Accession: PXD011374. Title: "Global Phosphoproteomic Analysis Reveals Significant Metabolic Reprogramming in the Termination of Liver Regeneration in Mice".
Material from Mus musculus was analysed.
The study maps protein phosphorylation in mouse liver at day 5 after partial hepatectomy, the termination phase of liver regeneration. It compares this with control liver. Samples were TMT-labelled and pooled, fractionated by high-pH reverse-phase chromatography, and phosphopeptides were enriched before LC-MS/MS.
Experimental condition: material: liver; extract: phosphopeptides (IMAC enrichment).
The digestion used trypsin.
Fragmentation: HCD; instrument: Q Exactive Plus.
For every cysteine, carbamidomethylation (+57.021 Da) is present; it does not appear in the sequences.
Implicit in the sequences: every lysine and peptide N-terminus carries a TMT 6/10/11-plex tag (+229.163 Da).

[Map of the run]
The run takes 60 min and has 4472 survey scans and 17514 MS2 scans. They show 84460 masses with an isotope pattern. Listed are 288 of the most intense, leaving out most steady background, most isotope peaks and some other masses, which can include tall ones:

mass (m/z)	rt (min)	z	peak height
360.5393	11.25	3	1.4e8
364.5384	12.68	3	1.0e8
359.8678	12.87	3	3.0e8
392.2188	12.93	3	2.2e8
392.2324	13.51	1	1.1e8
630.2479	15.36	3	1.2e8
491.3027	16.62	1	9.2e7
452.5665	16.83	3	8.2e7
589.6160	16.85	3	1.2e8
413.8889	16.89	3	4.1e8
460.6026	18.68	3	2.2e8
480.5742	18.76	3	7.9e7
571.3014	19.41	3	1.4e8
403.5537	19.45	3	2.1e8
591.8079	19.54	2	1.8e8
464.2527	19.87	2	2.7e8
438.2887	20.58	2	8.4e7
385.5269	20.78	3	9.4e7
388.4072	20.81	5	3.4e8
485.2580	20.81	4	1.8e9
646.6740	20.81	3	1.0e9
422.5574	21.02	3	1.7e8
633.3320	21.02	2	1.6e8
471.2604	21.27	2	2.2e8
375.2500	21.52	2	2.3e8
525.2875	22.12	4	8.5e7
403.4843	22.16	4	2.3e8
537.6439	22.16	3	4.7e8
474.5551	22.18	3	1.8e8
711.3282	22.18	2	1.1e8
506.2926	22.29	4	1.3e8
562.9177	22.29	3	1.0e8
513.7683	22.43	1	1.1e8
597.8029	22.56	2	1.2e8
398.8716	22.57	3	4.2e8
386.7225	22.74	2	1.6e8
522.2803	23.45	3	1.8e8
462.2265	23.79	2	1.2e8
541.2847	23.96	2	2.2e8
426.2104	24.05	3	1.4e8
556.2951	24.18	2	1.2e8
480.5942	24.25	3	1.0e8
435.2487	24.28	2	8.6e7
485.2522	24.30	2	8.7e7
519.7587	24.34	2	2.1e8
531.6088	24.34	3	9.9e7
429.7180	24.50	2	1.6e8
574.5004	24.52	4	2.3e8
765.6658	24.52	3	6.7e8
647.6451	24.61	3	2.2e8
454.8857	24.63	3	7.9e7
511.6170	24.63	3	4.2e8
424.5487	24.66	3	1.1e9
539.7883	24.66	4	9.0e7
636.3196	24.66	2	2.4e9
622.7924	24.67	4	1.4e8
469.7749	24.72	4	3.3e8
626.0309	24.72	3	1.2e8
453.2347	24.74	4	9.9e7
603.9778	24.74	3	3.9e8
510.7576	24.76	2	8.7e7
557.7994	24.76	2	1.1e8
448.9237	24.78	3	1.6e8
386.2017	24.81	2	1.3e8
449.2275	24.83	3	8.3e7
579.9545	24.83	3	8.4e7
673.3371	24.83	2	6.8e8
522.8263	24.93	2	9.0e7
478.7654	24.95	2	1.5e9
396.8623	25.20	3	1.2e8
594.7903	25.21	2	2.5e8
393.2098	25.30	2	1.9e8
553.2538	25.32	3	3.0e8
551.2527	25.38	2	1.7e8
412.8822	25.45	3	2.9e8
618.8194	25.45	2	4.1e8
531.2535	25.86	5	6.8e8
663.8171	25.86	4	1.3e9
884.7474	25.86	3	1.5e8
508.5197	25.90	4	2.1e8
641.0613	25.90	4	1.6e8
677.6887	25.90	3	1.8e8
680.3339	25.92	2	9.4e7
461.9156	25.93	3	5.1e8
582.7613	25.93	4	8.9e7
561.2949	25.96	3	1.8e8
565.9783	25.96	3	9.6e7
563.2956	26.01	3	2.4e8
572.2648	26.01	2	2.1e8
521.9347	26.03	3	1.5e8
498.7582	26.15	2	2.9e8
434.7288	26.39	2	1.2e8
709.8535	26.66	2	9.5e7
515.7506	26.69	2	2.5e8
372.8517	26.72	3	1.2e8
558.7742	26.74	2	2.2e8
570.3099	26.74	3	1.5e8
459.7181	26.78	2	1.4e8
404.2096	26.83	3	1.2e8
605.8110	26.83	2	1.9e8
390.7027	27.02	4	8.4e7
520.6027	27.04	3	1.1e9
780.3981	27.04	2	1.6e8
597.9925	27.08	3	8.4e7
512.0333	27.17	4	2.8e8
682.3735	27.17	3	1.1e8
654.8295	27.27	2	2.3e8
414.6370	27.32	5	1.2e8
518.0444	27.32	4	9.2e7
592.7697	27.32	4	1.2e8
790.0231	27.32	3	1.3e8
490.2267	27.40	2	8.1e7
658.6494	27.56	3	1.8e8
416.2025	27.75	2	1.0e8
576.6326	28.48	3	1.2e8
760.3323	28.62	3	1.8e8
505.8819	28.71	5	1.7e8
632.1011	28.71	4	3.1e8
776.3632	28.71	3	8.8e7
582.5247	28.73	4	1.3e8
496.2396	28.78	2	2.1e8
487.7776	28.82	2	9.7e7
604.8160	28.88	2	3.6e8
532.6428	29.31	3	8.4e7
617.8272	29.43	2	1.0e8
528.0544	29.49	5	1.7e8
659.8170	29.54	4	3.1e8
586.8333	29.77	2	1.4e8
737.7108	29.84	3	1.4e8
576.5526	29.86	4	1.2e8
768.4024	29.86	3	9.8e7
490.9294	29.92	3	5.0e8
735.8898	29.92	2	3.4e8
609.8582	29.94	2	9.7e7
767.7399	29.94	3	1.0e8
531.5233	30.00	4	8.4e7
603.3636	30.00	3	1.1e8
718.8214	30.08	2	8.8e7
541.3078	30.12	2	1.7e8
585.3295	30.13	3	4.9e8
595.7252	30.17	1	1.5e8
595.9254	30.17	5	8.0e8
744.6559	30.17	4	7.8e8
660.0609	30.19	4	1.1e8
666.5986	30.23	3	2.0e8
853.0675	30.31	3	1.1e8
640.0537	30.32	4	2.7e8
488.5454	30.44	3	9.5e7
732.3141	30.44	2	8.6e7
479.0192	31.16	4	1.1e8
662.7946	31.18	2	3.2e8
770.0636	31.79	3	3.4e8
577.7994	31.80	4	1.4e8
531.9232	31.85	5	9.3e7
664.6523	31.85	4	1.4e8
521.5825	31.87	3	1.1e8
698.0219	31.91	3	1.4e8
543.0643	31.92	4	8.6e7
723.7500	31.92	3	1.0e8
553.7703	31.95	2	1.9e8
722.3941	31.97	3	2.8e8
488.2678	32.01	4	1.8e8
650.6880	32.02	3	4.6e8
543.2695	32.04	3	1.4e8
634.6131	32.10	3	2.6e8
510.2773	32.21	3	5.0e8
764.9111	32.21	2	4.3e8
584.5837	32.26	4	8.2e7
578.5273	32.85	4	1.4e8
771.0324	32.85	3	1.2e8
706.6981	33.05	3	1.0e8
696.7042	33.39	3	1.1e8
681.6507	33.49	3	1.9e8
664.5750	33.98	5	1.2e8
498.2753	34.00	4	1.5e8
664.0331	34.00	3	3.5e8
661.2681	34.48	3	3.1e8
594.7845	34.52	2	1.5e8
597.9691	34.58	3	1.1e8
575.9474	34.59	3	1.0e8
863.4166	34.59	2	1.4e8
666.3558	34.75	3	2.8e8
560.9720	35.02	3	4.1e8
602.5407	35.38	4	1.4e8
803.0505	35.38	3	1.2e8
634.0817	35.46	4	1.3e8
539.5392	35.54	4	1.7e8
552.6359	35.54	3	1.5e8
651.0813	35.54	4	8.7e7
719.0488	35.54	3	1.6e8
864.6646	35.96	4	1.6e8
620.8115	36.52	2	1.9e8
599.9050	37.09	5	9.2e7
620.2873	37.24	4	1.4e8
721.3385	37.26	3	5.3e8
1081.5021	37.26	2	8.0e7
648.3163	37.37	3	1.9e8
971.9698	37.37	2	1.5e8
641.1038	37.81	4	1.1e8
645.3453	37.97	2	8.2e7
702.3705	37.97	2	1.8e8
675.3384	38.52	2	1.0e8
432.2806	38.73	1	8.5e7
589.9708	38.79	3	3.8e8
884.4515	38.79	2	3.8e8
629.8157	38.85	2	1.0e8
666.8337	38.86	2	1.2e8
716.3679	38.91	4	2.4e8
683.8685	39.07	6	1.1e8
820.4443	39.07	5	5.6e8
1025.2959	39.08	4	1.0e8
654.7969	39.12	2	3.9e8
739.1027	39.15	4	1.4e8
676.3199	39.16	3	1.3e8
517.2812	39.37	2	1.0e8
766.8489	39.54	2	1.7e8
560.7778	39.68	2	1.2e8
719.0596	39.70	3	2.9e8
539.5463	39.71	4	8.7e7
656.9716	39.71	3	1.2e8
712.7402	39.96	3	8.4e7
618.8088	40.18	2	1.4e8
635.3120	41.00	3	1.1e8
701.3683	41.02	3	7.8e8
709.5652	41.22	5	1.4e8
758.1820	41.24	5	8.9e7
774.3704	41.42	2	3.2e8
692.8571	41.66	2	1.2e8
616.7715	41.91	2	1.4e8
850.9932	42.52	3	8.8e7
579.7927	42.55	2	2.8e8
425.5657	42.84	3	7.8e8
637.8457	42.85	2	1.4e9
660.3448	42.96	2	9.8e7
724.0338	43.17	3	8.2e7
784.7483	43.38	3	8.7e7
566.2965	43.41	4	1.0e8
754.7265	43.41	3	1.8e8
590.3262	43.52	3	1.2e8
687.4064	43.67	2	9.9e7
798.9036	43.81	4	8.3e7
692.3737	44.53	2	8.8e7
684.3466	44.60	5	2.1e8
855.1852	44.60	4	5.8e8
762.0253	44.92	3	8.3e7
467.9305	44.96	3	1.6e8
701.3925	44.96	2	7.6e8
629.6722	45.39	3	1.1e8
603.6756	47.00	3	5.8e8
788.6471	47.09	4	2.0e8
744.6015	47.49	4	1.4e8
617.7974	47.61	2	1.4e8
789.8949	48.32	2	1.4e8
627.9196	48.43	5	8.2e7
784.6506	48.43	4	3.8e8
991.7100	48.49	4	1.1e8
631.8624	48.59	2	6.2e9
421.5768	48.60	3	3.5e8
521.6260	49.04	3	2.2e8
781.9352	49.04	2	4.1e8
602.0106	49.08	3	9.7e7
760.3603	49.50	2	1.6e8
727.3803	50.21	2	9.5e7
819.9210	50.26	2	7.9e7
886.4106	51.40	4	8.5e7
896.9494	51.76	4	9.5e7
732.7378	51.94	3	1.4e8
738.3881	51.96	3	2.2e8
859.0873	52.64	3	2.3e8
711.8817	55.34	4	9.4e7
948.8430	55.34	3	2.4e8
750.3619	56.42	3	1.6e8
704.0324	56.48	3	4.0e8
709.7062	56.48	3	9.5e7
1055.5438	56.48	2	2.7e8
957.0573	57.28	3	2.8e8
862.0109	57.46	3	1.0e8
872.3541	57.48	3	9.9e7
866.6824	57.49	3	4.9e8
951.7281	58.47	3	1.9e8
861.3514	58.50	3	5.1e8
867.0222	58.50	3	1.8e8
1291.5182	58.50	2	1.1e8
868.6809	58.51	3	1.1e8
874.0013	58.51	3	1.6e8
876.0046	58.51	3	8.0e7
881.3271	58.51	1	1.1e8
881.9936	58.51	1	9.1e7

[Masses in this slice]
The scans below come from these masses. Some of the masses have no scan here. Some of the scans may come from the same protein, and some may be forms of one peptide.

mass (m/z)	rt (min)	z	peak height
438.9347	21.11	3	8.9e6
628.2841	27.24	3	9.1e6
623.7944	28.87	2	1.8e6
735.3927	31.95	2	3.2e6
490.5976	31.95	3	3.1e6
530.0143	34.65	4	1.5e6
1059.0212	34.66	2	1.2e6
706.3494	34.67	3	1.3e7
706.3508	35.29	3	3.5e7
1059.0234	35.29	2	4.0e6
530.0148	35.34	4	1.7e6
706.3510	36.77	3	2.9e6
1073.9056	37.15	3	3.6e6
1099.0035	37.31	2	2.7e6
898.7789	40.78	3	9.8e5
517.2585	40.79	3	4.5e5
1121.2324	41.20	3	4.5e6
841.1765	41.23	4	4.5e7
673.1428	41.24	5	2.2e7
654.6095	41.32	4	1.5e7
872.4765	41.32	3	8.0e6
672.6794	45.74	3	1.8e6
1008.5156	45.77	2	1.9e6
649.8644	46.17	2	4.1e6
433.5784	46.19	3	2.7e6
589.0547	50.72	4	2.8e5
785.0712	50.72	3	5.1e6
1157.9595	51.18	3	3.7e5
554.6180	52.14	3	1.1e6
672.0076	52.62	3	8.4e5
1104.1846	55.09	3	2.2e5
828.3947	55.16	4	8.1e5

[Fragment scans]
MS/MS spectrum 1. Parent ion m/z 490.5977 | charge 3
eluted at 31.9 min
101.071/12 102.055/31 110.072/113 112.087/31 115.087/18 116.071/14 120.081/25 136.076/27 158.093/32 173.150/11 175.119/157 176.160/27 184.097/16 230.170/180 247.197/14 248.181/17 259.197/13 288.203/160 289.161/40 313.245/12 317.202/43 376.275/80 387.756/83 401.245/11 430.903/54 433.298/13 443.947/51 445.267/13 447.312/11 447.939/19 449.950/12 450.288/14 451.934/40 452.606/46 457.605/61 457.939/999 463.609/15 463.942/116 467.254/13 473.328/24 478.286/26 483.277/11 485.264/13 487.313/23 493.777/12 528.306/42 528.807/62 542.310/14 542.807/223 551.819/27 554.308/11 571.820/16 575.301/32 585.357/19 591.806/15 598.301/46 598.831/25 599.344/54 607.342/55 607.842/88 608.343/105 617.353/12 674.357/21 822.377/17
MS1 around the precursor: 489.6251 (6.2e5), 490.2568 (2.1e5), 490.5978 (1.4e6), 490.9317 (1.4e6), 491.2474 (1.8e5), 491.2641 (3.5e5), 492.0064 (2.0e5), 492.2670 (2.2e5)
ID: SPS[+79.9663]DKELR
Confidence: fairly confident, 85%
Could also be: nothing close
Ion assignments: 102.055 is imm E; 112.087 is imm R-NH3; 158.093 is y1-NH3; 175.119 is y1; 230.170 is whole tag; 288.203 is y2; 317.202 is b1; 387.756 is y4²⁺; 445.267 is y5²⁺; 457.939 is precursor-H3PO4³⁺; 478.286 is b5-H3PO4²⁺; 483.277 is b3-H3PO4; 528.306 is y7-H3PO4²⁺; 542.807 is b6-H3PO4²⁺; 598.301 is b4-H3PO4; 599.344 is b7-H3PO4²⁺

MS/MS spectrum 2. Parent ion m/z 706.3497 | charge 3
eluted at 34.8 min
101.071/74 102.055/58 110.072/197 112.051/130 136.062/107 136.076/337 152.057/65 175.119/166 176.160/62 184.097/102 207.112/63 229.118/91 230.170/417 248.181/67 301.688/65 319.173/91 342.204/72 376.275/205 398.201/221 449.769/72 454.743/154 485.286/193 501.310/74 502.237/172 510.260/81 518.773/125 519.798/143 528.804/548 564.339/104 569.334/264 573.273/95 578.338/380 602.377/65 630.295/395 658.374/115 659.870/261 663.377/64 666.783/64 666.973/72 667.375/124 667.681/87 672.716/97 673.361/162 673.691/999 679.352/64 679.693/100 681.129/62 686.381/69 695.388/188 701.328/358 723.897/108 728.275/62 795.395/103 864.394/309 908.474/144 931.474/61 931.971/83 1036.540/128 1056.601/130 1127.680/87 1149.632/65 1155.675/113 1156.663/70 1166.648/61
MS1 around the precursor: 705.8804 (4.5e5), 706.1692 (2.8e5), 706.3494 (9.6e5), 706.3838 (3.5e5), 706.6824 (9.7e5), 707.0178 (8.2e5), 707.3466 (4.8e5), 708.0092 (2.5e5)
ID: VRPASSAASVYAGAGGS[+79.9663]GSR
Confidence: fairly confident, 90%
Could also be: VRPASSAASVYAGAGGSGS[+79.9663]R - doubtful, 5%
Too few site-determining ions to place the modification firmly.
Ion assignments for the first candidate: 136.076 is imm Y; 175.119 is y1; 230.170 is whole tag; 319.173 is y3; 449.769 is b7²⁺; 485.286 is b8²⁺; 502.237 is y6-H3PO4; 519.798 is b9-H2O²⁺; 528.804 is b9²⁺; 569.334 is b10-H2O²⁺; 573.273 is y7-H3PO4; 578.338 is b10²⁺; 630.295 is y8-H3PO4; 659.870 is b11²⁺; 673.691 is precursor-H3PO4³⁺; 686.381 is b12-H2O²⁺; 695.388 is b12²⁺; 701.328 is y9-H3PO4; 723.897 is b13²⁺; 728.275 is y8; 864.394 is y10-H3PO4; 1056.601 is b9; 1127.680 is a10; 1155.675 is b10

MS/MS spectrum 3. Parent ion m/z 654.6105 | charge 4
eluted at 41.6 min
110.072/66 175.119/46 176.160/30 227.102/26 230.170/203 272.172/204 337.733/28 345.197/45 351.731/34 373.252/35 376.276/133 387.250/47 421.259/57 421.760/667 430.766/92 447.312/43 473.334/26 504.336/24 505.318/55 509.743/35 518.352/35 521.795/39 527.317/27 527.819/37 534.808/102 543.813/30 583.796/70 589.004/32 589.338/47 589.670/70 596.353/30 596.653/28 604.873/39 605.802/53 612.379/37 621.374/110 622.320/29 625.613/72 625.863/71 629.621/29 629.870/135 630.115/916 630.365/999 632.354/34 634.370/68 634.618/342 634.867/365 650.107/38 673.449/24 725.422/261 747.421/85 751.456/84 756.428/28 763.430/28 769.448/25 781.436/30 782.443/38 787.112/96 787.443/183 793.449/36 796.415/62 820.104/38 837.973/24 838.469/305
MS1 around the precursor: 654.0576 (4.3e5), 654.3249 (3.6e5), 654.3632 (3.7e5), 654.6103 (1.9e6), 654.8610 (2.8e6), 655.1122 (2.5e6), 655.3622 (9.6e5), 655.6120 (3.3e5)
ID: DKAS[+79.9663]PEPEKDFVEK
Confidence: confident, 99%
Could also be: nothing close
Ion assignments: 227.102 is internal-PE; 230.170 is whole tag; 345.197 is b1; 351.731 is b2²⁺; 376.276 is y1; 387.250 is b3²⁺; 421.760 is b4-H3PO4²⁺; 505.318 is y2; 534.808 is b6-H3PO4²⁺; 583.796 is b6²⁺; 612.379 is y6²⁺; 630.115 is precursor-H3PO4⁴⁺; 630.365 is precursor-H3PO4⁴⁺ M+1; 650.107 is precursor-H2O⁴⁺; 725.422 is y8²⁺; 751.456 is y4; 781.436 is y9-NH3²⁺; 838.469 is y10²⁺

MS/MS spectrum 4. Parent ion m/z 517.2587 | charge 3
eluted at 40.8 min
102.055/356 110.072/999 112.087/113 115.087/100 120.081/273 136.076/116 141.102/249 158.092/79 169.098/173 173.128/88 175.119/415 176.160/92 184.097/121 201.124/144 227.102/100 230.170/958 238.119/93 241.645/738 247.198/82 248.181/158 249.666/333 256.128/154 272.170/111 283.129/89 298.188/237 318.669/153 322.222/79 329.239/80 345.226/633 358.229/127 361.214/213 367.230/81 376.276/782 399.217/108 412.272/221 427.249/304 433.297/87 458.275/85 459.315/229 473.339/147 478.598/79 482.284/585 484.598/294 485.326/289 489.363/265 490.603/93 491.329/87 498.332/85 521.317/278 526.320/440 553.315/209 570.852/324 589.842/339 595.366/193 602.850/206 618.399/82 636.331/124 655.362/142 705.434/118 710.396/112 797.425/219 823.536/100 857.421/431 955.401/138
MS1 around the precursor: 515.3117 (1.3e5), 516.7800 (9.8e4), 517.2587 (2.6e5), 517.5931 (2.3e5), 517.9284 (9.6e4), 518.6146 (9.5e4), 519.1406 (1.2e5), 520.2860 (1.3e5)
ID: QS[+79.9663]VESDIHGLR
Confidence: confident, 99%
Could also be: nothing close
Ion assignments: 102.055 is imm E; 110.072 is imm H; 112.087 is imm R-NH3; 158.092 is y1-NH3; 175.119 is y1; 230.170 is whole tag; 241.645 is y4²⁺; 298.188 is y5²⁺; 345.226 is y3; 358.229 is b1; 399.217 is y7²⁺; 427.249 is b2-H3PO4; 482.284 is y4; 484.598 is precursor-H3PO4³⁺; 526.320 is b3-H3PO4; 595.366 is y5; 655.362 is b4-H3PO4; 710.396 is y6; 797.425 is y7; 857.421 is b6-H3PO4; 955.401 is b6

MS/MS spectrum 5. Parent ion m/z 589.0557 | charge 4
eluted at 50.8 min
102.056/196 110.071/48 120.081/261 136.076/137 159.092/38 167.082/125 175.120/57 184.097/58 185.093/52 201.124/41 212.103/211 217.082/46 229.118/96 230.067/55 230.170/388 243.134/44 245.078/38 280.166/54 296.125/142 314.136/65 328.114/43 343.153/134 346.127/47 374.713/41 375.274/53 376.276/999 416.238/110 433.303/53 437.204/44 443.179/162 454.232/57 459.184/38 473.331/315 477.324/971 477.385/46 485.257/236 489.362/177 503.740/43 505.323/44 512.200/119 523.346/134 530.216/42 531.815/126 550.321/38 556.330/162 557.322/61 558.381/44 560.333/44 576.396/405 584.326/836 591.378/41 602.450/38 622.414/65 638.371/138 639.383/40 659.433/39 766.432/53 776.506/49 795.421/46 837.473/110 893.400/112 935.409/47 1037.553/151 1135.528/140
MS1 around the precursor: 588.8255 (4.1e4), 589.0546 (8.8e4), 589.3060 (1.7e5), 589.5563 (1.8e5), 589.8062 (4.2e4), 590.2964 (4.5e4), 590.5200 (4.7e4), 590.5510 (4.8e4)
ID: ADS[+79.9663]VPNLEPSEESLVTK
Confidence: confident, 99%
Could also be: nothing close
Ion assignments: 102.056 is imm E; 167.082 is internal-PS-H2O; 185.093 is internal-PS; 201.124 is internal-SL; 212.103 is internal-PN; 217.082 is internal-SE; 230.170 is whole tag; 243.134 is internal-LE; 296.125 is internal-EPS-H2O; 314.136 is internal-EPS; 328.114 is internal-SEE-H2O; 346.127 is internal-SEE; 376.276 is y1; 416.238 is b2; 443.179 is internal-EPSE; 454.232 is internal-PNLE; 477.324 is y2; 485.257 is b3-H3PO4; 558.381 is y3-H2O; 576.396 is y3; 584.326 is b4-H3PO4; 776.506 is y5; 795.421 is b6-H3PO4; 893.400 is b6; 1037.553 is b8-H3PO4; 1135.528 is b8

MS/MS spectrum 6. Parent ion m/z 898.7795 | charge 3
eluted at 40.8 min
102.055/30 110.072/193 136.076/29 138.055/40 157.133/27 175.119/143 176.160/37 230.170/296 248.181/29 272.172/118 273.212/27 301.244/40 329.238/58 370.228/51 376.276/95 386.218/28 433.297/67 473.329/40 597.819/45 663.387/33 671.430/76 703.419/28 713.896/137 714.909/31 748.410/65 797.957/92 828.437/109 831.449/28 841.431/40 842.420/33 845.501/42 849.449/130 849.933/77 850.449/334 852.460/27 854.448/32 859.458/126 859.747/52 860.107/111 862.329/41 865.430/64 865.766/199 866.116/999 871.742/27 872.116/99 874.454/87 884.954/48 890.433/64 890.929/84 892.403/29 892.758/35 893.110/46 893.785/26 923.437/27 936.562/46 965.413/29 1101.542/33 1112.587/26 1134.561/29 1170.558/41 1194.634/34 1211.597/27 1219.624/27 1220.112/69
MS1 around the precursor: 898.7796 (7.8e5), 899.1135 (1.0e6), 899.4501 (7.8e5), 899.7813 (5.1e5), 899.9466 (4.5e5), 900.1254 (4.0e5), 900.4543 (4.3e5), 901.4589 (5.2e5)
ID: VGQAQDILRTDS[+79.9663]HDGETEGK
Confidence: fairly confident, 90%
Could also be: nothing close
Ion assignments: 102.055 is imm E; 110.072 is imm H; 230.170 is whole tag; 301.244 is a1; 329.238 is b1; 376.276 is y1; 433.297 is y2; 663.387 is y4; 713.896 is b11²⁺; 748.410 is b12-H3PO4²⁺; 828.437 is b6; 849.449 is y6; 866.116 is precursor-H3PO4³⁺; 874.454 is b14-H3PO4²⁺; 884.954 is y14-H3PO4²⁺; 923.437 is b14²⁺; 1101.542 is y8; 1134.561 is y19-H3PO4²⁺; 1170.558 is y9-H3PO4

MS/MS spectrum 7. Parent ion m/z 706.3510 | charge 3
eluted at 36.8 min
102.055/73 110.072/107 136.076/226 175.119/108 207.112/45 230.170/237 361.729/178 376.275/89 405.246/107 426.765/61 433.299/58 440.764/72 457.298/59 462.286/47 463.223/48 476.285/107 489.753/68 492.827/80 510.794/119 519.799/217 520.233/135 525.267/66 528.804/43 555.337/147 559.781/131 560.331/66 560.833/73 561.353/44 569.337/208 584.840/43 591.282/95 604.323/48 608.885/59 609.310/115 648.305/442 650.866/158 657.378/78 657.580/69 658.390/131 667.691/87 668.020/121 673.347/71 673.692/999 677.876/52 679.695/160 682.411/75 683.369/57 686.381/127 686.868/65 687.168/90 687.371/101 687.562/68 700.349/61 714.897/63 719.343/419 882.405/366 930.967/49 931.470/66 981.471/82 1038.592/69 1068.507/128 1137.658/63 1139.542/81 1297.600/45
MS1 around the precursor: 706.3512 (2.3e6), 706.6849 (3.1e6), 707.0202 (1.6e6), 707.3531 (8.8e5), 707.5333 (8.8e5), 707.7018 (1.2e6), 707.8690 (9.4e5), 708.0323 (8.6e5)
ID: VRPAS[+79.9663]SAASVYAGAGGSGSR
Confidence: confident, 98%
Could also be: nothing close
Ion assignments: 136.076 is imm Y; 175.119 is y1; 230.170 is whole tag; 361.729 is b5-H3PO4²⁺; 405.246 is b6-H3PO4²⁺; 440.764 is b7-H3PO4²⁺; 463.223 is y5; 476.285 is b8-H3PO4²⁺; 489.753 is b7²⁺; 519.799 is b9-H3PO4²⁺; 525.267 is b8²⁺; 559.781 is b9-H2O²⁺; 569.337 is b10-H3PO4²⁺; 591.282 is y7; 609.310 is b10-H2O²⁺; 648.305 is y8; 650.866 is b11-H3PO4²⁺; 673.692 is precursor-H3PO4³⁺; 686.381 is b12-H3PO4²⁺; 700.349 is precursor-H2O³⁺; 714.897 is b13-H3PO4²⁺; 719.343 is y9; 882.405 is y10; 981.471 is y11; 1038.592 is b9-H3PO4; 1068.507 is y12; 1137.658 is b10-H3PO4; 1139.542 is y13; 1297.600 is y15

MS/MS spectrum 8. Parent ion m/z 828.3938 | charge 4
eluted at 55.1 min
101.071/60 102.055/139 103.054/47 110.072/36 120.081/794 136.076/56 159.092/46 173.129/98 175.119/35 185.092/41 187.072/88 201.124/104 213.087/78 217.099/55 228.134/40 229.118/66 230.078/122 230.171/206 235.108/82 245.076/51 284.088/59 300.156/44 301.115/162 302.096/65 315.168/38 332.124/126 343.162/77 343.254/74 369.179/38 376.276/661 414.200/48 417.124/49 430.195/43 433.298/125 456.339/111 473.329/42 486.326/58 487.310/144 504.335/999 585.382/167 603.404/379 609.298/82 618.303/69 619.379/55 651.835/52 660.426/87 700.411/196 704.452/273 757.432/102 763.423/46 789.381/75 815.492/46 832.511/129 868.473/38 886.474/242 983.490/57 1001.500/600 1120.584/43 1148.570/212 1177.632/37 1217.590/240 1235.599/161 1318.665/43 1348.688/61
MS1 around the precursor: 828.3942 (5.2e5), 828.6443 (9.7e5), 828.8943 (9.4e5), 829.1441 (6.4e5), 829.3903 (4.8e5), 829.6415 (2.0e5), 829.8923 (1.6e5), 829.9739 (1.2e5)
ID: LLEDGEDFSLNDALDS[+79.9663]SNSM[+15.9949]QTVQK
Confidence: doubtful, 35%
Could also be: LLEDGEDFSLNDALDSS[+79.9663]NSM[+15.9949]QTVQK - doubtful, 35%; LLEDGEDFSLNDALDSSNS[+79.9663]M[+15.9949]QTVQK - doubtful, 30%
Too few site-determining ions to place the modification firmly.
Ion assignments for the first candidate: 101.071 is imm Q; 102.055 is imm E; 120.081 is imm F; 173.129 is internal-SL-CO; 187.072 is internal-GE; 201.124 is internal-SL; 217.099 is internal-FS-H2O; 228.134 is internal-LN; 229.118 is internal-LD; 230.078 is internal-ND; 230.171 is whole tag; 235.108 is internal-FS; 245.076 is internal-ED; 300.156 is internal-DAL; 301.115 is internal-NDA; 315.168 is internal-SLN; 343.162 is internal-LND; 343.254 is b1; 376.276 is y1; 414.200 is internal-LNDA; 417.124 is internal-DGED; 430.195 is internal-SLND; 456.339 is b2; 486.326 is y2-H2O; 487.310 is y2-NH3; 504.335 is y2; 585.382 is b3; 603.404 is y3; 700.411 is b4; 704.452 is y4; 757.432 is b5; 815.492 is y5-NH3; 832.511 is y5; 886.474 is b6; 983.490 is b7-H2O; 1001.500 is b7; 1148.570 is b8; 1217.590 is b9-H2O; 1235.599 is b9; 1348.688 is b10

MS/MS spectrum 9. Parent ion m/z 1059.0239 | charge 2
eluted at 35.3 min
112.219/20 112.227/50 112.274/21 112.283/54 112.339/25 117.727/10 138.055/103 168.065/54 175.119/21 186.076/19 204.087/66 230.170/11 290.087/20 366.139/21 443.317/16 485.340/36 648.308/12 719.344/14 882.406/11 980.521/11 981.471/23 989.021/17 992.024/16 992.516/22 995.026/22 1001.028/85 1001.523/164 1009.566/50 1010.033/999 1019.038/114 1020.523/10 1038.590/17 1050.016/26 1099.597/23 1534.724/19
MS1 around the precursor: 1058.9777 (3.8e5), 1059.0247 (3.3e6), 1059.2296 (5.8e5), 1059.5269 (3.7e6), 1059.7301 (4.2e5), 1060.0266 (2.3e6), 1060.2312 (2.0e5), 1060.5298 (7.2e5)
ID: VRPASSAAS[+79.9663]VYAGAGGSGSR
Confidence: doubtful, 35%
Could also be: VRPASS[+79.9663]AASVYAGAGGSGSR - doubtful, 30%; VRPAS[+79.9663]SAASVYAGAGGSGSR - doubtful, 25%
Too few site-determining ions to place the modification firmly.
Ion assignments for the first candidate: 175.119 is y1; 230.170 is whole tag; 485.340 is b2; 648.308 is y8; 719.344 is y9; 882.406 is y10; 981.471 is y11; 1010.033 is precursor-H3PO4²⁺; 1038.590 is b9-H3PO4; 1050.016 is precursor-H2O²⁺; 1534.724 is y18-H3PO4

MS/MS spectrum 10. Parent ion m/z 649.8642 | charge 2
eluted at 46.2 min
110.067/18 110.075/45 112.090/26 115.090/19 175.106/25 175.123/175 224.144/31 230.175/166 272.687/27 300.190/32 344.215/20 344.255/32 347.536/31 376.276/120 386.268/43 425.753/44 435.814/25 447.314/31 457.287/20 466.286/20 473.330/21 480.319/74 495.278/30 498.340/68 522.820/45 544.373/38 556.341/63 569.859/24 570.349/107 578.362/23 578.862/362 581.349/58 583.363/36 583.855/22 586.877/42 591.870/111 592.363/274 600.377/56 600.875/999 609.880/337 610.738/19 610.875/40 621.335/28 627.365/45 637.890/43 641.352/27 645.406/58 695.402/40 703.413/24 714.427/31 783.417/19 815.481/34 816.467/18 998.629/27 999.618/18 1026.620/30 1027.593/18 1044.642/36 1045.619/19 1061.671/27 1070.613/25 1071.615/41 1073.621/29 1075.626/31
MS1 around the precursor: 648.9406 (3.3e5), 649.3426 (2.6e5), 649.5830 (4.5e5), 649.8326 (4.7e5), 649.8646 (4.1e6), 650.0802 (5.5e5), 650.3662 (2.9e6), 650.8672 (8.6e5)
ID: RTS[+79.9663]FPLIR
Confidence: fairly confident, 90%
Could also be: RT[+79.9663]SFPLIR - doubtful, 5%
Too few site-determining ions to place the modification firmly.
Ion assignments for the first candidate: 386.268 is b1; 498.340 is y4; 556.341 is b3-H3PO4; 600.875 is precursor-H3PO4²⁺; 641.352 is precursor-NH3²⁺; 645.406 is y5; 703.413 is b4-H3PO4; 714.427 is y6-H3PO4; 815.481 is y7-H3PO4; 1026.620 is b7-H3PO4

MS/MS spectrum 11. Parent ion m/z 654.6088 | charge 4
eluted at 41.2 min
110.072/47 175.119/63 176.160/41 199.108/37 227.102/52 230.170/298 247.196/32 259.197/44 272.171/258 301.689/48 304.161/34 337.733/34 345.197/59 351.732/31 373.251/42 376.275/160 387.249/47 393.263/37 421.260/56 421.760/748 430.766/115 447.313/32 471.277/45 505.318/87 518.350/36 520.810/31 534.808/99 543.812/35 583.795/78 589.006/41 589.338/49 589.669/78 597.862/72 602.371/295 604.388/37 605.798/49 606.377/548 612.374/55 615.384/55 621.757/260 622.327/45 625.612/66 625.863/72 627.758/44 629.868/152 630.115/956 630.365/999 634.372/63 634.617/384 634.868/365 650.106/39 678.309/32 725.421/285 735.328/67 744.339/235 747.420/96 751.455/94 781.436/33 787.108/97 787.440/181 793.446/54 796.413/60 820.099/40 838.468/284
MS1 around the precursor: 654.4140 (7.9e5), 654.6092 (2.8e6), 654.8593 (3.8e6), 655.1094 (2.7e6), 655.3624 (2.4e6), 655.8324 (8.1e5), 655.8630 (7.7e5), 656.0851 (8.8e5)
The same precursor as scan 3 and at about the same time. Shared peaks include that scan's b3²⁺, b6²⁺, y1, y2, y4, y6²⁺, y8²⁺ and y10²⁺.
ID: DKAS[+79.9663]PEPEKDFVEK
Confidence: confident, 99%
Could also be: nothing close
Ion assignments: 230.170 is whole tag; 345.197 is b1; 351.732 is b2²⁺; 376.275 is y1; 387.249 is b3²⁺; 421.760 is b4-H3PO4²⁺; 505.318 is y2; 534.808 is b6-H3PO4²⁺; 583.795 is b6²⁺; 604.388 is y3; 612.374 is y6²⁺; 622.327 is b10³⁺; 630.115 is precursor-H3PO4⁴⁺; 630.365 is precursor-H3PO4⁴⁺ M+1; 650.106 is precursor-H2O⁴⁺; 725.421 is y8²⁺; 751.455 is y4; 781.436 is y9-NH3²⁺; 838.468 is y10²⁺

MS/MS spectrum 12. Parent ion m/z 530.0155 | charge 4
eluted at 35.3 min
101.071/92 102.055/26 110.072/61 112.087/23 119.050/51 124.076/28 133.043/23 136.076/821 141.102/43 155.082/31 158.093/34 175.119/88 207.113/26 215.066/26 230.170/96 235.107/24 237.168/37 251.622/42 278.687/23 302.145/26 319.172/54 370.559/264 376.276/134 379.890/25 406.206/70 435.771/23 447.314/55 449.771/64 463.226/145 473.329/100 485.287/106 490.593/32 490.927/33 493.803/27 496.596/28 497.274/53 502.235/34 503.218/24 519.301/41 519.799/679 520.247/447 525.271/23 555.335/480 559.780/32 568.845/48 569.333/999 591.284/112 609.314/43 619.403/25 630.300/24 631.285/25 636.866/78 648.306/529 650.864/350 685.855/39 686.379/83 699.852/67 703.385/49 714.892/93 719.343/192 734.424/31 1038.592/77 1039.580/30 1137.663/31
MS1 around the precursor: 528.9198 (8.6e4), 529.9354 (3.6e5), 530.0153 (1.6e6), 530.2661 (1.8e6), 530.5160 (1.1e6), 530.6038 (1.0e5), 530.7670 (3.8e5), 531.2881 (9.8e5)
The same neutral mass as scan 7, in a different charge state, but 2 min earlier. A modification may sit on another residue here, which would move the fragments between the two sites. Shared peaks include that scan's y1, y5, y7, y8 and y9.
ID: VRPASSAAS[+79.9663]VYAGAGGSGSR
Confidence: fairly confident, 95%
Could also be: nothing close
Ion assignments: 112.087 is imm R-NH3; 136.076 is imm Y; 158.093 is y1-NH3; 175.119 is y1; 207.113 is internal-YA-CO; 230.170 is whole tag; 235.107 is internal-YA; 251.622 is y6-H2O²⁺; 302.145 is y3-NH3; 319.172 is y3; 406.206 is y4; 449.771 is b7²⁺; 463.226 is y5; 485.287 is b8²⁺; 502.235 is y6-H2O; 503.218 is y6-NH3; 519.799 is b9-H3PO4²⁺; 520.247 is y6; 559.780 is b9-H2O²⁺; 569.333 is b10-H3PO4²⁺; 591.284 is y7; 609.314 is b10-H2O²⁺; 630.300 is y8-H2O; 631.285 is y8-NH3; 648.306 is y8; 650.864 is b11-H3PO4²⁺; 686.379 is b12-H3PO4²⁺; 699.852 is b11²⁺; 714.892 is b13-H3PO4²⁺; 719.343 is y9; 1038.592 is b9-H3PO4; 1137.663 is b10-H3PO4

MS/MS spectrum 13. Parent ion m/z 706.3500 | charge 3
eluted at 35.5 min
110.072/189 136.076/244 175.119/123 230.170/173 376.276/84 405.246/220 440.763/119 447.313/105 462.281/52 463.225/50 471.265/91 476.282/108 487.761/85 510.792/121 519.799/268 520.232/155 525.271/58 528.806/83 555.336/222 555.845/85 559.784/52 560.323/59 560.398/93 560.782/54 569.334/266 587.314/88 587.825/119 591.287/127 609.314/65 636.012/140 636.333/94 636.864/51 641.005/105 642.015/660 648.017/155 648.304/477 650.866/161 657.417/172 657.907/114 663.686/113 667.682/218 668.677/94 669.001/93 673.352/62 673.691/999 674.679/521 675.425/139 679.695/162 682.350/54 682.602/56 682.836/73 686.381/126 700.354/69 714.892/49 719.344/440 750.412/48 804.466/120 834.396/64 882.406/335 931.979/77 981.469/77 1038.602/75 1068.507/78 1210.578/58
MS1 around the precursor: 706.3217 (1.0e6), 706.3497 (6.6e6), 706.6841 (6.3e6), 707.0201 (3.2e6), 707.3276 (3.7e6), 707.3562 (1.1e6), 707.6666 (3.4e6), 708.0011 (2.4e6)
The same precursor as scan 7. A modification may sit on another residue here, which would move the fragments between the two sites. Shared peaks include scan 7's y1, y5, y7, y8, y9, y10, y11 and y12.
ID: VRPASS[+79.9663]AASVYAGAGGSGSR
Confidence: leaning, 65%
Could also be: VRPAS[+79.9663]SAASVYAGAGGSGSR - doubtful, 30%
Too few site-determining ions to place the modification firmly.
Ion assignments for the first candidate: 136.076 is imm Y; 175.119 is y1; 230.170 is whole tag; 405.246 is b6-H3PO4²⁺; 440.763 is b7-H3PO4²⁺; 463.225 is y5; 476.282 is b8-H3PO4²⁺; 519.799 is b9-H3PO4²⁺; 525.271 is b8²⁺; 559.784 is b9-H2O²⁺; 569.334 is b10-H3PO4²⁺; 591.287 is y7; 609.314 is b10-H2O²⁺; 648.304 is y8; 650.866 is b11-H3PO4²⁺; 673.691 is precursor-H3PO4³⁺; 686.381 is b12-H3PO4²⁺; 714.892 is b13-H3PO4²⁺; 719.344 is y9; 750.412 is b14-H3PO4²⁺; 882.406 is y10; 981.469 is y11; 1068.507 is y12; 1210.578 is y14

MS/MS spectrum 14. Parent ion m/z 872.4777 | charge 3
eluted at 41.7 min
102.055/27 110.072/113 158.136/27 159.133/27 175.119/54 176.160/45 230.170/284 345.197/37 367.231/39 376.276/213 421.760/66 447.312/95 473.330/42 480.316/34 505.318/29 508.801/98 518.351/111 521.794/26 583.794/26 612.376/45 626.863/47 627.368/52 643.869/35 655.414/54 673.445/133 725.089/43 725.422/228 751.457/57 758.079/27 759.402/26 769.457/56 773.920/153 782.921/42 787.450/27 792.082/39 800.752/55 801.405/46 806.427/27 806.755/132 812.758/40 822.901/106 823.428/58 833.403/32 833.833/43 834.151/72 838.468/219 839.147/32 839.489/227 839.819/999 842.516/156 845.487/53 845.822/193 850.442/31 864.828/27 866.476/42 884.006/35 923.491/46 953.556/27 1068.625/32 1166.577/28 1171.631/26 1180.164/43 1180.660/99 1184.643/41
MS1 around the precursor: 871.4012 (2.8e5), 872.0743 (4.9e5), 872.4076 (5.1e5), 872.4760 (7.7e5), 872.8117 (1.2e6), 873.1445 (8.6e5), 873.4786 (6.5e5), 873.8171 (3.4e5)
The same neutral mass as scan 3, at another charge and at about the same time. Recurring here: that scan's b1, b6²⁺, y1, y2, y4, y6²⁺, y8²⁺ and y10²⁺.
ID: DKAS[+79.9663]PEPEKDFVEK
Confidence: confident, 99%
Could also be: nothing close
Ion assignments: 102.055 is imm E; 230.170 is whole tag; 345.197 is b1; 367.231 is y4-H2O²⁺; 376.276 is y1; 421.760 is b4-H3PO4²⁺; 505.318 is y2; 583.794 is b6²⁺; 612.376 is y6²⁺; 725.422 is y8²⁺; 751.457 is y4; 838.468 is y10²⁺; 839.819 is precursor-H3PO4³⁺; 842.516 is b4-H3PO4; 866.476 is y5; 884.006 is b10-H3PO4²⁺; 1166.577 is b6

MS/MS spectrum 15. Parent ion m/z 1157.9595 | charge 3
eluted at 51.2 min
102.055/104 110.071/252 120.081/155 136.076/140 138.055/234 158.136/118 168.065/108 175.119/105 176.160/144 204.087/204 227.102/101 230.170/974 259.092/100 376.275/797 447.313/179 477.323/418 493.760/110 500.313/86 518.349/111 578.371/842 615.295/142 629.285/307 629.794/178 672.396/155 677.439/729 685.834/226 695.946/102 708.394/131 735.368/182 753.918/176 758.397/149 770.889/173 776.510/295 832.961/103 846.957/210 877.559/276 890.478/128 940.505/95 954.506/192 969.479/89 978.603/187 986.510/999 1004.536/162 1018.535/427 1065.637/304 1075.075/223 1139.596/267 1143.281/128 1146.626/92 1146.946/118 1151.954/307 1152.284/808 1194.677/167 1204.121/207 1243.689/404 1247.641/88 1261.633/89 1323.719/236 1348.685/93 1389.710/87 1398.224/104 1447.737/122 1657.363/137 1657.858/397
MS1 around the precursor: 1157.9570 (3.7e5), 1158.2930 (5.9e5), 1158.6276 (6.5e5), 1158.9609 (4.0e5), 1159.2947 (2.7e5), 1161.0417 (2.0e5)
ID: NREELDKYWSQQIEESTTVVTTK
Confidence: confident, 99%
Could also be: nothing close
Ion assignments: 102.055 is imm E; 136.076 is imm Y; 230.170 is whole tag; 259.092 is internal-EE; 376.275 is y1; 477.323 is y2; 493.760 is b6²⁺; 500.313 is b2; 578.371 is y3; 672.396 is b7²⁺; 677.439 is y4; 753.918 is b8²⁺; 758.397 is b4; 776.510 is y5; 846.957 is b9²⁺; 877.559 is y6; 890.478 is b10²⁺; 954.506 is b11²⁺; 969.479 is b6-NH3; 978.603 is y7; 986.510 is b6; 1018.535 is b12²⁺; 1065.637 is y8; 1075.075 is b13²⁺; 1139.596 is b14²⁺; 1151.954 is precursor-H2O³⁺; 1152.284 is precursor-NH3³⁺; 1194.677 is y9; 1204.121 is b15²⁺; 1243.689 is y17²⁺; 1247.641 is b16²⁺; 1323.719 is y10; 1348.685 is b18²⁺; 1389.710 is b19-NH3²⁺; 1398.224 is b19²⁺; 1447.737 is b20²⁺

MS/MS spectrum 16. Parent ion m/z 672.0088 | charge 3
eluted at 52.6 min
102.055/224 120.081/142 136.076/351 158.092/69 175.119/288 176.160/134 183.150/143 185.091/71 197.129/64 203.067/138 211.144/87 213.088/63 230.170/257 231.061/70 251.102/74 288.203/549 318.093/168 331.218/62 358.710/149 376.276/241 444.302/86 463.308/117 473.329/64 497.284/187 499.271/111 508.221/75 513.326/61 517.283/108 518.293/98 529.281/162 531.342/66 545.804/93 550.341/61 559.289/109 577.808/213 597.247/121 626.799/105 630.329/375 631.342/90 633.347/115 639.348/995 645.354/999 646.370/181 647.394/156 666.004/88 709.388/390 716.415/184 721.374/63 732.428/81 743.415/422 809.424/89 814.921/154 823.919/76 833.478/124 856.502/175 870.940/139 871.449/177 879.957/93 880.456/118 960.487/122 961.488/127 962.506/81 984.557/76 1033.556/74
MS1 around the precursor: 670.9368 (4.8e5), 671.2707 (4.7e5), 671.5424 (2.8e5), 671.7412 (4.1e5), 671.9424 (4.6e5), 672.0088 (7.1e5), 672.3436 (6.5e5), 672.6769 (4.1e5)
ID: S[+79.9663]AEIRDAETTLTELR
Confidence: confident, 99%
Could also be: nothing close
Ion assignments: 102.055 is imm E; 158.092 is y1-NH3; 175.119 is y1; 230.170 is whole tag; 288.203 is y2; 499.271 is b3-H3PO4; 517.283 is y9²⁺; 518.293 is y4; 597.247 is b3; 639.348 is precursor-H3PO4³⁺; 666.004 is precursor-H2O³⁺; 709.388 is y12²⁺; 732.428 is y6; 809.424 is y14²⁺; 814.921 is b13-H3PO4²⁺; 833.478 is y7; 871.449 is b14-H3PO4²⁺; 962.506 is y8; 1033.556 is y9

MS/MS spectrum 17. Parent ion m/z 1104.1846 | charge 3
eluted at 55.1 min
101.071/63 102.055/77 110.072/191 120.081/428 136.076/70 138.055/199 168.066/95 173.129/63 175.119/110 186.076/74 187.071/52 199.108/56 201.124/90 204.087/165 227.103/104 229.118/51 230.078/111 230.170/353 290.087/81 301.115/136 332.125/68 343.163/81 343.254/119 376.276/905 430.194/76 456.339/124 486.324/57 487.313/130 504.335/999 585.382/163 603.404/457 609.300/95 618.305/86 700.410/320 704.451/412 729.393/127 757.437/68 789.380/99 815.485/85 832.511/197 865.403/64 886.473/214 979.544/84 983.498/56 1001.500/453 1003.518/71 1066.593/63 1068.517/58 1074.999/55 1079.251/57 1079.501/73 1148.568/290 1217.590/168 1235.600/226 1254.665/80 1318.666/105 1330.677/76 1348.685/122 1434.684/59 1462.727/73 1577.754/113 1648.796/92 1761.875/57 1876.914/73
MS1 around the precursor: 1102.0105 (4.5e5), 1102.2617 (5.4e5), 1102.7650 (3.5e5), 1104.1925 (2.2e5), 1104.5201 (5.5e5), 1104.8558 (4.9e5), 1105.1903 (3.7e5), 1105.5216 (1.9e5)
ID: LLEDGEDFSLNDALDS[+79.9663]SNSM[+15.9949]QTVQK
Confidence: tentative, 45%
Could also be: LLEDGEDFSLNDALDSS[+79.9663]NSM[+15.9949]QTVQK - tentative, 40%; LLEDGEDFSLNDALDSSNS[+79.9663]M[+15.9949]QTVQK - doubtful, 10%
Too few site-determining ions to place the modification firmly.
Ion assignments for the first candidate: 101.071 is imm Q; 102.055 is imm E; 120.081 is imm F; 173.129 is internal-SL-CO; 187.071 is internal-GE; 201.124 is internal-SL; 229.118 is internal-LD; 230.078 is internal-ND; 230.170 is whole tag; 301.115 is internal-NDA; 343.163 is internal-LND; 343.254 is b1; 376.276 is y1; 430.194 is internal-SLND; 456.339 is b2; 486.324 is y2-H2O; 487.313 is y2-NH3; 504.335 is y2; 585.382 is b3; 603.404 is y3; 700.410 is b4; 704.451 is y4; 757.437 is b5; 815.485 is y5-NH3; 832.511 is y5; 886.473 is b6; 979.544 is y6; 983.498 is b7-H2O; 1001.500 is b7; 1148.568 is b8; 1217.590 is b9-H2O; 1235.600 is b9; 1330.677 is b10-H2O; 1348.685 is b10; 1462.727 is b11; 1577.754 is b12; 1648.796 is b13; 1761.875 is b14; 1876.914 is b15

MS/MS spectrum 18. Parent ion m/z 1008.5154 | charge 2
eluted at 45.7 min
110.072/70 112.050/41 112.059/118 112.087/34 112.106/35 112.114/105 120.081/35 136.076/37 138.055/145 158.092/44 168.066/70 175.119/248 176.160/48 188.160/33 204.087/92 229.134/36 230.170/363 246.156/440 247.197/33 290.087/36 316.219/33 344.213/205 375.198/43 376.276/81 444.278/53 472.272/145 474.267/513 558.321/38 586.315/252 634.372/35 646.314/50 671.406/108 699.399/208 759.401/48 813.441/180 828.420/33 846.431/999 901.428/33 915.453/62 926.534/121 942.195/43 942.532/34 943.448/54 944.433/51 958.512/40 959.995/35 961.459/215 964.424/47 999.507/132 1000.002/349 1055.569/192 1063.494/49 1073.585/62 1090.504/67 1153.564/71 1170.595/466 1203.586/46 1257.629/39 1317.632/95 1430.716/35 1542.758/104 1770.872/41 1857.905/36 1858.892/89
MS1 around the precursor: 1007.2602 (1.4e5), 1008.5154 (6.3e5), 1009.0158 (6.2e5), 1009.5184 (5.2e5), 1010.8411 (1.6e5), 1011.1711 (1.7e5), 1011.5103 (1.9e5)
ID: NQNINLEN[+0.9840]SLGDVEAR
Confidence: confident, 99%
Could also be: nothing close
Ion assignments: 112.087 is imm R-NH3; 158.092 is y1-NH3; 175.119 is y1; 230.170 is whole tag; 246.156 is y2; 316.219 is a1; 344.213 is b1; 375.198 is y3; 444.278 is a2; 472.272 is b2; 474.267 is y4; 558.321 is a3; 586.315 is b3; 646.314 is y6; 671.406 is a4; 699.399 is b4; 759.401 is y7; 813.441 is b5; 828.420 is y8-H2O; 846.431 is y8; 926.534 is b6; 943.448 is y9-H2O; 944.433 is y9-NH3; 961.459 is y9; 999.507 is precursor-H2O²⁺; 1000.002 is precursor-NH3²⁺; 1055.569 is b7; 1090.504 is y10; 1153.564 is b8-NH3; 1170.595 is b8; 1203.586 is y11; 1257.629 is b9; 1317.632 is y12; 1430.716 is y13; 1542.758 is b12; 1770.872 is b14

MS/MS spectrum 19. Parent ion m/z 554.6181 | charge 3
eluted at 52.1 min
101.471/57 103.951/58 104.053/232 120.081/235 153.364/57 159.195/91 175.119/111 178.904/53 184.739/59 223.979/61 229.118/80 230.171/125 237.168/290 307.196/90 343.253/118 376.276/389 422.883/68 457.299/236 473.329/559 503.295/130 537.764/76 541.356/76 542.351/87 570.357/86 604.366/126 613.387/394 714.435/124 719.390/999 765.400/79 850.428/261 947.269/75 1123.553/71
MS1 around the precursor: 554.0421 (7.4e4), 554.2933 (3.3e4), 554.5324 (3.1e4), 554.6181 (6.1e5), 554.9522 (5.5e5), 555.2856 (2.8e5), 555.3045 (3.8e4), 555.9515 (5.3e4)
ID: LNFDMTAS[+79.9663]PK
Confidence: confident, 99%
Could also be: nothing close
Ion assignments: 104.053 is imm M; 120.081 is imm F; 230.171 is whole tag; 237.168 is y2²⁺; 307.196 is y4-H3PO4²⁺; 343.253 is b1; 376.276 is y1; 457.299 is b2; 473.329 is y2; 542.351 is y3-H3PO4; 604.366 is b3; 613.387 is y4-H3PO4; 714.435 is y5-H3PO4; 719.390 is b4; 850.428 is b5

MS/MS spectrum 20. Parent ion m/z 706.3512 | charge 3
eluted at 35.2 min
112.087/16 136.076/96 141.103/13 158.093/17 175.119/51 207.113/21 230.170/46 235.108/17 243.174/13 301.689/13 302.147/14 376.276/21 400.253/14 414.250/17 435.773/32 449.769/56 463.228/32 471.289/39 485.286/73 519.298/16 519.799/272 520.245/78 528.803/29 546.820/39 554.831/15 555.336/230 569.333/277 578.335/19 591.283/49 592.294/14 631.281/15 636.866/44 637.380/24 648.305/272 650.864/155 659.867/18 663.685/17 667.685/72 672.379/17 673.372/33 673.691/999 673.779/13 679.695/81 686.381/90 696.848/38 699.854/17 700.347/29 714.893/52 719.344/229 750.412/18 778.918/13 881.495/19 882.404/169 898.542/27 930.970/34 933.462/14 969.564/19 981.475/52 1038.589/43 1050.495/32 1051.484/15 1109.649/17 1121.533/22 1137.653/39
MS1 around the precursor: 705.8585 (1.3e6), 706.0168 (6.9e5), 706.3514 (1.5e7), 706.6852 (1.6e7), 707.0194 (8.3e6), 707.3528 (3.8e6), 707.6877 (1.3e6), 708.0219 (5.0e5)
The same precursor as scan 7, but 2 min earlier. A modification may sit on another residue here, which would move the fragments between the two sites. The peaks in common include scan 7's y1, y5, y7, y8, y9, y10 and y11.
ID: VRPASSAAS[+79.9663]VYAGAGGSGSR
Confidence: confident, 99%
Could also be: nothing close
Ion assignments: 112.087 is imm R-NH3; 136.076 is imm Y; 158.093 is y1-NH3; 175.119 is y1; 207.113 is internal-YA-CO; 230.170 is whole tag; 235.108 is internal-YA; 243.174 is b2²⁺; 302.147 is y3-NH3; 414.250 is b6²⁺; 449.769 is b7²⁺; 463.228 is y5; 485.286 is b8²⁺; 519.799 is b9-H3PO4²⁺; 520.245 is y6; 569.333 is b10-H3PO4²⁺; 591.283 is y7; 631.281 is y8-NH3; 648.305 is y8; 650.864 is b11-H3PO4²⁺; 673.691 is precursor-H3PO4³⁺; 686.381 is b12-H3PO4²⁺; 699.854 is b11²⁺; 700.347 is precursor-H2O³⁺; 714.893 is b13-H3PO4²⁺; 719.344 is y9; 750.412 is b14-H3PO4²⁺; 778.918 is b15-H3PO4²⁺; 881.495 is b7-NH3; 882.404 is y10; 898.542 is b7; 969.564 is b8; 981.475 is y11; 1038.589 is b9-H3PO4; 1050.495 is y12-H3PO4; 1121.533 is y13-H3PO4; 1137.653 is b10-H3PO4

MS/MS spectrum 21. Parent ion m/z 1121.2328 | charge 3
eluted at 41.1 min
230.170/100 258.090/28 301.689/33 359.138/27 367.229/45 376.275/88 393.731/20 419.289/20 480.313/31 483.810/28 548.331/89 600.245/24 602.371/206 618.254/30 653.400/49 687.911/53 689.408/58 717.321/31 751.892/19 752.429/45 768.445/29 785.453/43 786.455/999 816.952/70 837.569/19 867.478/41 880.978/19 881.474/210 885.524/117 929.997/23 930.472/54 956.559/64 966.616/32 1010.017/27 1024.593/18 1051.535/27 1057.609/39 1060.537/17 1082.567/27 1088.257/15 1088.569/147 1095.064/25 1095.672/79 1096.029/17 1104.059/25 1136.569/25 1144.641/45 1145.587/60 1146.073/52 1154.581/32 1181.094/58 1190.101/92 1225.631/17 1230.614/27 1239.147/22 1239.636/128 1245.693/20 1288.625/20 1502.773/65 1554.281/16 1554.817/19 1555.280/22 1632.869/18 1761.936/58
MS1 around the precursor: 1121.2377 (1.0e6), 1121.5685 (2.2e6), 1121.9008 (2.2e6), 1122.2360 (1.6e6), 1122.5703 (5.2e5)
ID: HIKEEPLS[+79.9663]EEEPCTSTAVPSPEK
Confidence: confident, 99%
Could also be: nothing close
Ion assignments: 230.170 is whole tag; 258.090 is internal-PC; 301.689 is y3²⁺; 359.138 is internal-PCT; 367.229 is b1; 376.275 is y1; 393.731 is y5²⁺; 419.289 is b3²⁺; 480.313 is b2; 483.810 is b4²⁺; 548.331 is b5²⁺; 602.371 is y3; 618.254 is internal-PCTSTA; 653.400 is b7²⁺; 687.911 is b8-H3PO4²⁺; 689.408 is y4; 751.892 is y12²⁺; 752.429 is b9-H3PO4²⁺; 768.445 is y5-H2O; 786.455 is y5; 816.952 is b10-H3PO4²⁺; 837.569 is b3; 881.474 is b11-H3PO4²⁺; 885.524 is y6; 929.997 is b12-H3PO4²⁺; 930.472 is b11²⁺; 956.559 is y7; 966.616 is b4; 1010.017 is b13-H3PO4²⁺; 1057.609 is y8; 1060.537 is b14-H3PO4²⁺; 1088.569 is precursor-H3PO4³⁺; 1104.059 is b15-H3PO4²⁺; 1144.641 is y9; 1154.581 is b16-H3PO4²⁺; 1190.101 is b17-H3PO4²⁺; 1239.636 is b18-H3PO4²⁺; 1245.693 is y10; 1288.625 is b18²⁺; 1502.773 is y12; 1761.936 is b11-H3PO4

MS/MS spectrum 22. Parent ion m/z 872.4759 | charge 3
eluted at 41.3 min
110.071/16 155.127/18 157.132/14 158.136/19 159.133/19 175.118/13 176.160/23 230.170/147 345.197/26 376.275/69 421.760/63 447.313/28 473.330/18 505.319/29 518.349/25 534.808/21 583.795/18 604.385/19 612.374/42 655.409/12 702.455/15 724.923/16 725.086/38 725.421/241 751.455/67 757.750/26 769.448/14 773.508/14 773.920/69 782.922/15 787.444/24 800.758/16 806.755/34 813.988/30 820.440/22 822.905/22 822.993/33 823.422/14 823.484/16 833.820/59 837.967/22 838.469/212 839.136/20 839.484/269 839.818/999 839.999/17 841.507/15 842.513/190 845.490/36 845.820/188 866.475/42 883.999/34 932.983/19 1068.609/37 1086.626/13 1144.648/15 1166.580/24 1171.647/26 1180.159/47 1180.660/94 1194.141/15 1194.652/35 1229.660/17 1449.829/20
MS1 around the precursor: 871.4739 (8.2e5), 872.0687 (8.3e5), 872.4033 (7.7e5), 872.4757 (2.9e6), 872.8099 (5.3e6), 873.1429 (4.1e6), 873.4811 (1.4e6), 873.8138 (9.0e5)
Same neutral mass as scan 11, in a different charge state and at about the same time. Shared peaks include that scan's b6²⁺, y1, y2, y3, y4, y6²⁺, y8²⁺ and y10²⁺.
ID: DKAS[+79.9663]PEPEKDFVEK
Confidence: confident, 99%
Could also be: nothing close
Ion assignments: 230.170 is whole tag; 345.197 is b1; 376.275 is y1; 421.760 is b4-H3PO4²⁺; 505.319 is y2; 534.808 is b6-H3PO4²⁺; 583.795 is b6²⁺; 604.385 is y3; 612.374 is y6²⁺; 702.455 is b2; 725.421 is y8²⁺; 751.455 is y4; 757.750 is y13³⁺; 838.469 is y10²⁺; 839.818 is precursor-H3PO4³⁺; 842.513 is b4-H3PO4; 866.475 is y5; 883.999 is b10-H3PO4²⁺; 932.983 is b10²⁺; 1068.609 is b6-H3PO4; 1166.580 is b6; 1449.829 is y8

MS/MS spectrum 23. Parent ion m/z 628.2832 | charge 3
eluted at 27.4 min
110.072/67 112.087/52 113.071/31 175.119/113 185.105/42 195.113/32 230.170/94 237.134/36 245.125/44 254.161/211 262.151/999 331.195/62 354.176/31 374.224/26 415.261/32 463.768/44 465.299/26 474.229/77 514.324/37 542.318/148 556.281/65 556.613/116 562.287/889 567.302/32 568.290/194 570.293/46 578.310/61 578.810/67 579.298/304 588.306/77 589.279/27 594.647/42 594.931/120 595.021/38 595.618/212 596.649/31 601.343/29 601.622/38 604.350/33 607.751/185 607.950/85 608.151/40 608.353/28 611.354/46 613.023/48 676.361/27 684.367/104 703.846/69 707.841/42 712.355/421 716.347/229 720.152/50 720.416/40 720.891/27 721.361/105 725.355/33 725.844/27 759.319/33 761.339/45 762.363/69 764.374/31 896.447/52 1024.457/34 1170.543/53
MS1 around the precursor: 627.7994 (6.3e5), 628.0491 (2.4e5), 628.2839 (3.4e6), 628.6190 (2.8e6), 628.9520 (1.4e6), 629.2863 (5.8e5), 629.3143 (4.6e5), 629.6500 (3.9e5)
ID: not identified

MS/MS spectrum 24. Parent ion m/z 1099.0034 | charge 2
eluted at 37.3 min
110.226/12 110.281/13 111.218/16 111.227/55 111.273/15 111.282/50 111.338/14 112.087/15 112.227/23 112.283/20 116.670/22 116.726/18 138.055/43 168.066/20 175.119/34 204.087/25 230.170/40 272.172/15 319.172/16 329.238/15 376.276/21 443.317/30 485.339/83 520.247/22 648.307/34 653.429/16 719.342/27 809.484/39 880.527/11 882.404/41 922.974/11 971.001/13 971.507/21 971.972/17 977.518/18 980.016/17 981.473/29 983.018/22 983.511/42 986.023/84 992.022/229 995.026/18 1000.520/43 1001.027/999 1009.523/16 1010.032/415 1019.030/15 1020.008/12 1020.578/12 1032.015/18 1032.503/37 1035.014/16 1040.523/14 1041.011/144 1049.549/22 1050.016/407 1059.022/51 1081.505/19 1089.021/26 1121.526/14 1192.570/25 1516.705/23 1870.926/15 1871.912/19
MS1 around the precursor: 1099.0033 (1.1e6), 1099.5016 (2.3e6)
ID: VRPAS[+79.9663]SAAS[+79.9663]VYAGAGGSGSR
Confidence: tentative, 50%
Could also be: VRPASS[+79.9663]AAS[+79.9663]VYAGAGGSGSR - tentative, 50%
Too few site-determining ions to place the modification firmly.
Ion assignments for the first candidate: 112.087 is imm R-NH3; 175.119 is y1; 230.170 is whole tag; 319.172 is y3; 329.238 is b1; 485.339 is b2; 520.247 is y6; 648.307 is y8; 653.429 is b4; 719.342 is y9; 809.484 is b6-H3PO4; 880.527 is b7-H3PO4; 882.404 is y10; 981.473 is y11; 1032.503 is b8-NH3; 1050.016 is precursor-H3PO4²⁺; 1121.526 is y13-H3PO4; 1192.570 is y14-H3PO4

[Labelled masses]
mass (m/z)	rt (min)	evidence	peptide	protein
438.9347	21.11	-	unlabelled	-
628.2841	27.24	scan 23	unlabelled	-
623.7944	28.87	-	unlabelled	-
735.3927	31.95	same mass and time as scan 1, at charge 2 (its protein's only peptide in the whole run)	SPS[+79.9663]DKELR	Mical3 (rests on one peptide)
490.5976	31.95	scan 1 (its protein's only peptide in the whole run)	SPS[+79.9663]DKELR	Mical3 (rests on one peptide)
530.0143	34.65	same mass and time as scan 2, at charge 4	VRPASSAASVYAGAGGS[+79.9663]GSR (site uncertain)	Krt18 (or a close relative)
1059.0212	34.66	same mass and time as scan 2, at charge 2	VRPASSAASVYAGAGGS[+79.9663]GSR (site uncertain)	Krt18 (or a close relative)
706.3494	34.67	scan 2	VRPASSAASVYAGAGGS[+79.9663]GSR (site uncertain)	Krt18 (or a close relative)
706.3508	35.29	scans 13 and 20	VRPASSAAS[+79.9663]VYAGAGGSGSR	Krt18 (or a close relative)
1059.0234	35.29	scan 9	VRPASSAAS[+79.9663]VYAGAGGSGSR (site uncertain)	Krt18 (or a close relative)
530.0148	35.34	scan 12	VRPASSAAS[+79.9663]VYAGAGGSGSR	Krt18 (or a close relative)
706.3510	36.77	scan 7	VRPAS[+79.9663]SAASVYAGAGGSGSR	Krt18 (or a close relative)
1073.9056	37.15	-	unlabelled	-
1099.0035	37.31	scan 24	VRPAS[+79.9663]SAAS[+79.9663]VYAGAGGSGSR (site uncertain)	Krt18 (or a close relative)
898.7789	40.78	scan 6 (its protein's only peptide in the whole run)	VGQAQDILRTDS[+79.9663]HDGETEGK	Dok1 (rests on one peptide)
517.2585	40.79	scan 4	QS[+79.9663]VESDIHGLR	Krt18 (or a close relative)
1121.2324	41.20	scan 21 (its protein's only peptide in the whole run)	HIKEEPLS[+79.9663]EEEPCTSTAVPSPEK	Nop58 (rests on one peptide)
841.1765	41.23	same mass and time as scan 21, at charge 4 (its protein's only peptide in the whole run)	HIKEEPLS[+79.9663]EEEPCTSTAVPSPEK	Nop58 (rests on one peptide)
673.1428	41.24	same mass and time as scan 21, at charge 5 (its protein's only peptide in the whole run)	HIKEEPLS[+79.9663]EEEPCTSTAVPSPEK	Nop58 (rests on one peptide)
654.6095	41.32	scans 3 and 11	DKAS[+79.9663]PEPEKDFVEK	Zmynd8
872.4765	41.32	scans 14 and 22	DKAS[+79.9663]PEPEKDFVEK	Zmynd8
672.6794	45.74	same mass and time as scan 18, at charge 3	NQNINLEN[+0.9840]SLGDVEAR	Krt18 (or a close relative)
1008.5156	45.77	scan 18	NQNINLEN[+0.9840]SLGDVEAR	Krt18 (or a close relative)
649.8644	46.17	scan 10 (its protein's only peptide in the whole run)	RTS[+79.9663]FPLIR (site uncertain)	Suco (rests on one peptide)
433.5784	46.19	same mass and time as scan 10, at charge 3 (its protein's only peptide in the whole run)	RTS[+79.9663]FPLIR (site uncertain)	Suco (rests on one peptide)
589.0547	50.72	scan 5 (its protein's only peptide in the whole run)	ADS[+79.9663]VPNLEPSEESLVTK	Lnpk (rests on one peptide)
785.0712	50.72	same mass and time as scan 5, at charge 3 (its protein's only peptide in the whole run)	ADS[+79.9663]VPNLEPSEESLVTK	Lnpk (rests on one peptide)
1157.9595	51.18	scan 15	NREELDKYWSQQIEESTTVVTTK	Krt18 (or a close relative)
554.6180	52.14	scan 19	LNFDMTAS[+79.9663]PK	Zmynd8
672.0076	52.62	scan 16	S[+79.9663]AEIRDAETTLTELR	Krt18 (or a close relative)
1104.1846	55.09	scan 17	LLEDGEDFSLNDALDS[+79.9663]SNSM[+15.9949]QTVQK (site uncertain)	Krt18 (or a close relative)
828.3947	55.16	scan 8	LLEDGEDFSLNDALDS[+79.9663]SNSM[+15.9949]QTVQK (site uncertain)	Krt18 (or a close relative)

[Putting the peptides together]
- Scans 2, 4, 7, 8, 9, 12, 13, 15, 16, 17, 18, 20 and 24: 6 peptides of Keratin, type I cytoskeletal 18 (Krt18, P05784). These scans cover residues 27-46, 169-179, 256-293, 308-323 and 376-400 of its 423 residues.
- Scans 3, 11, 14, 19 and 22: 2 peptides of Protein kinase C binding protein 1 (Zmynd8, Q80Y82). These scans cover residues 423-432 and 691-704 of its 1255 residues.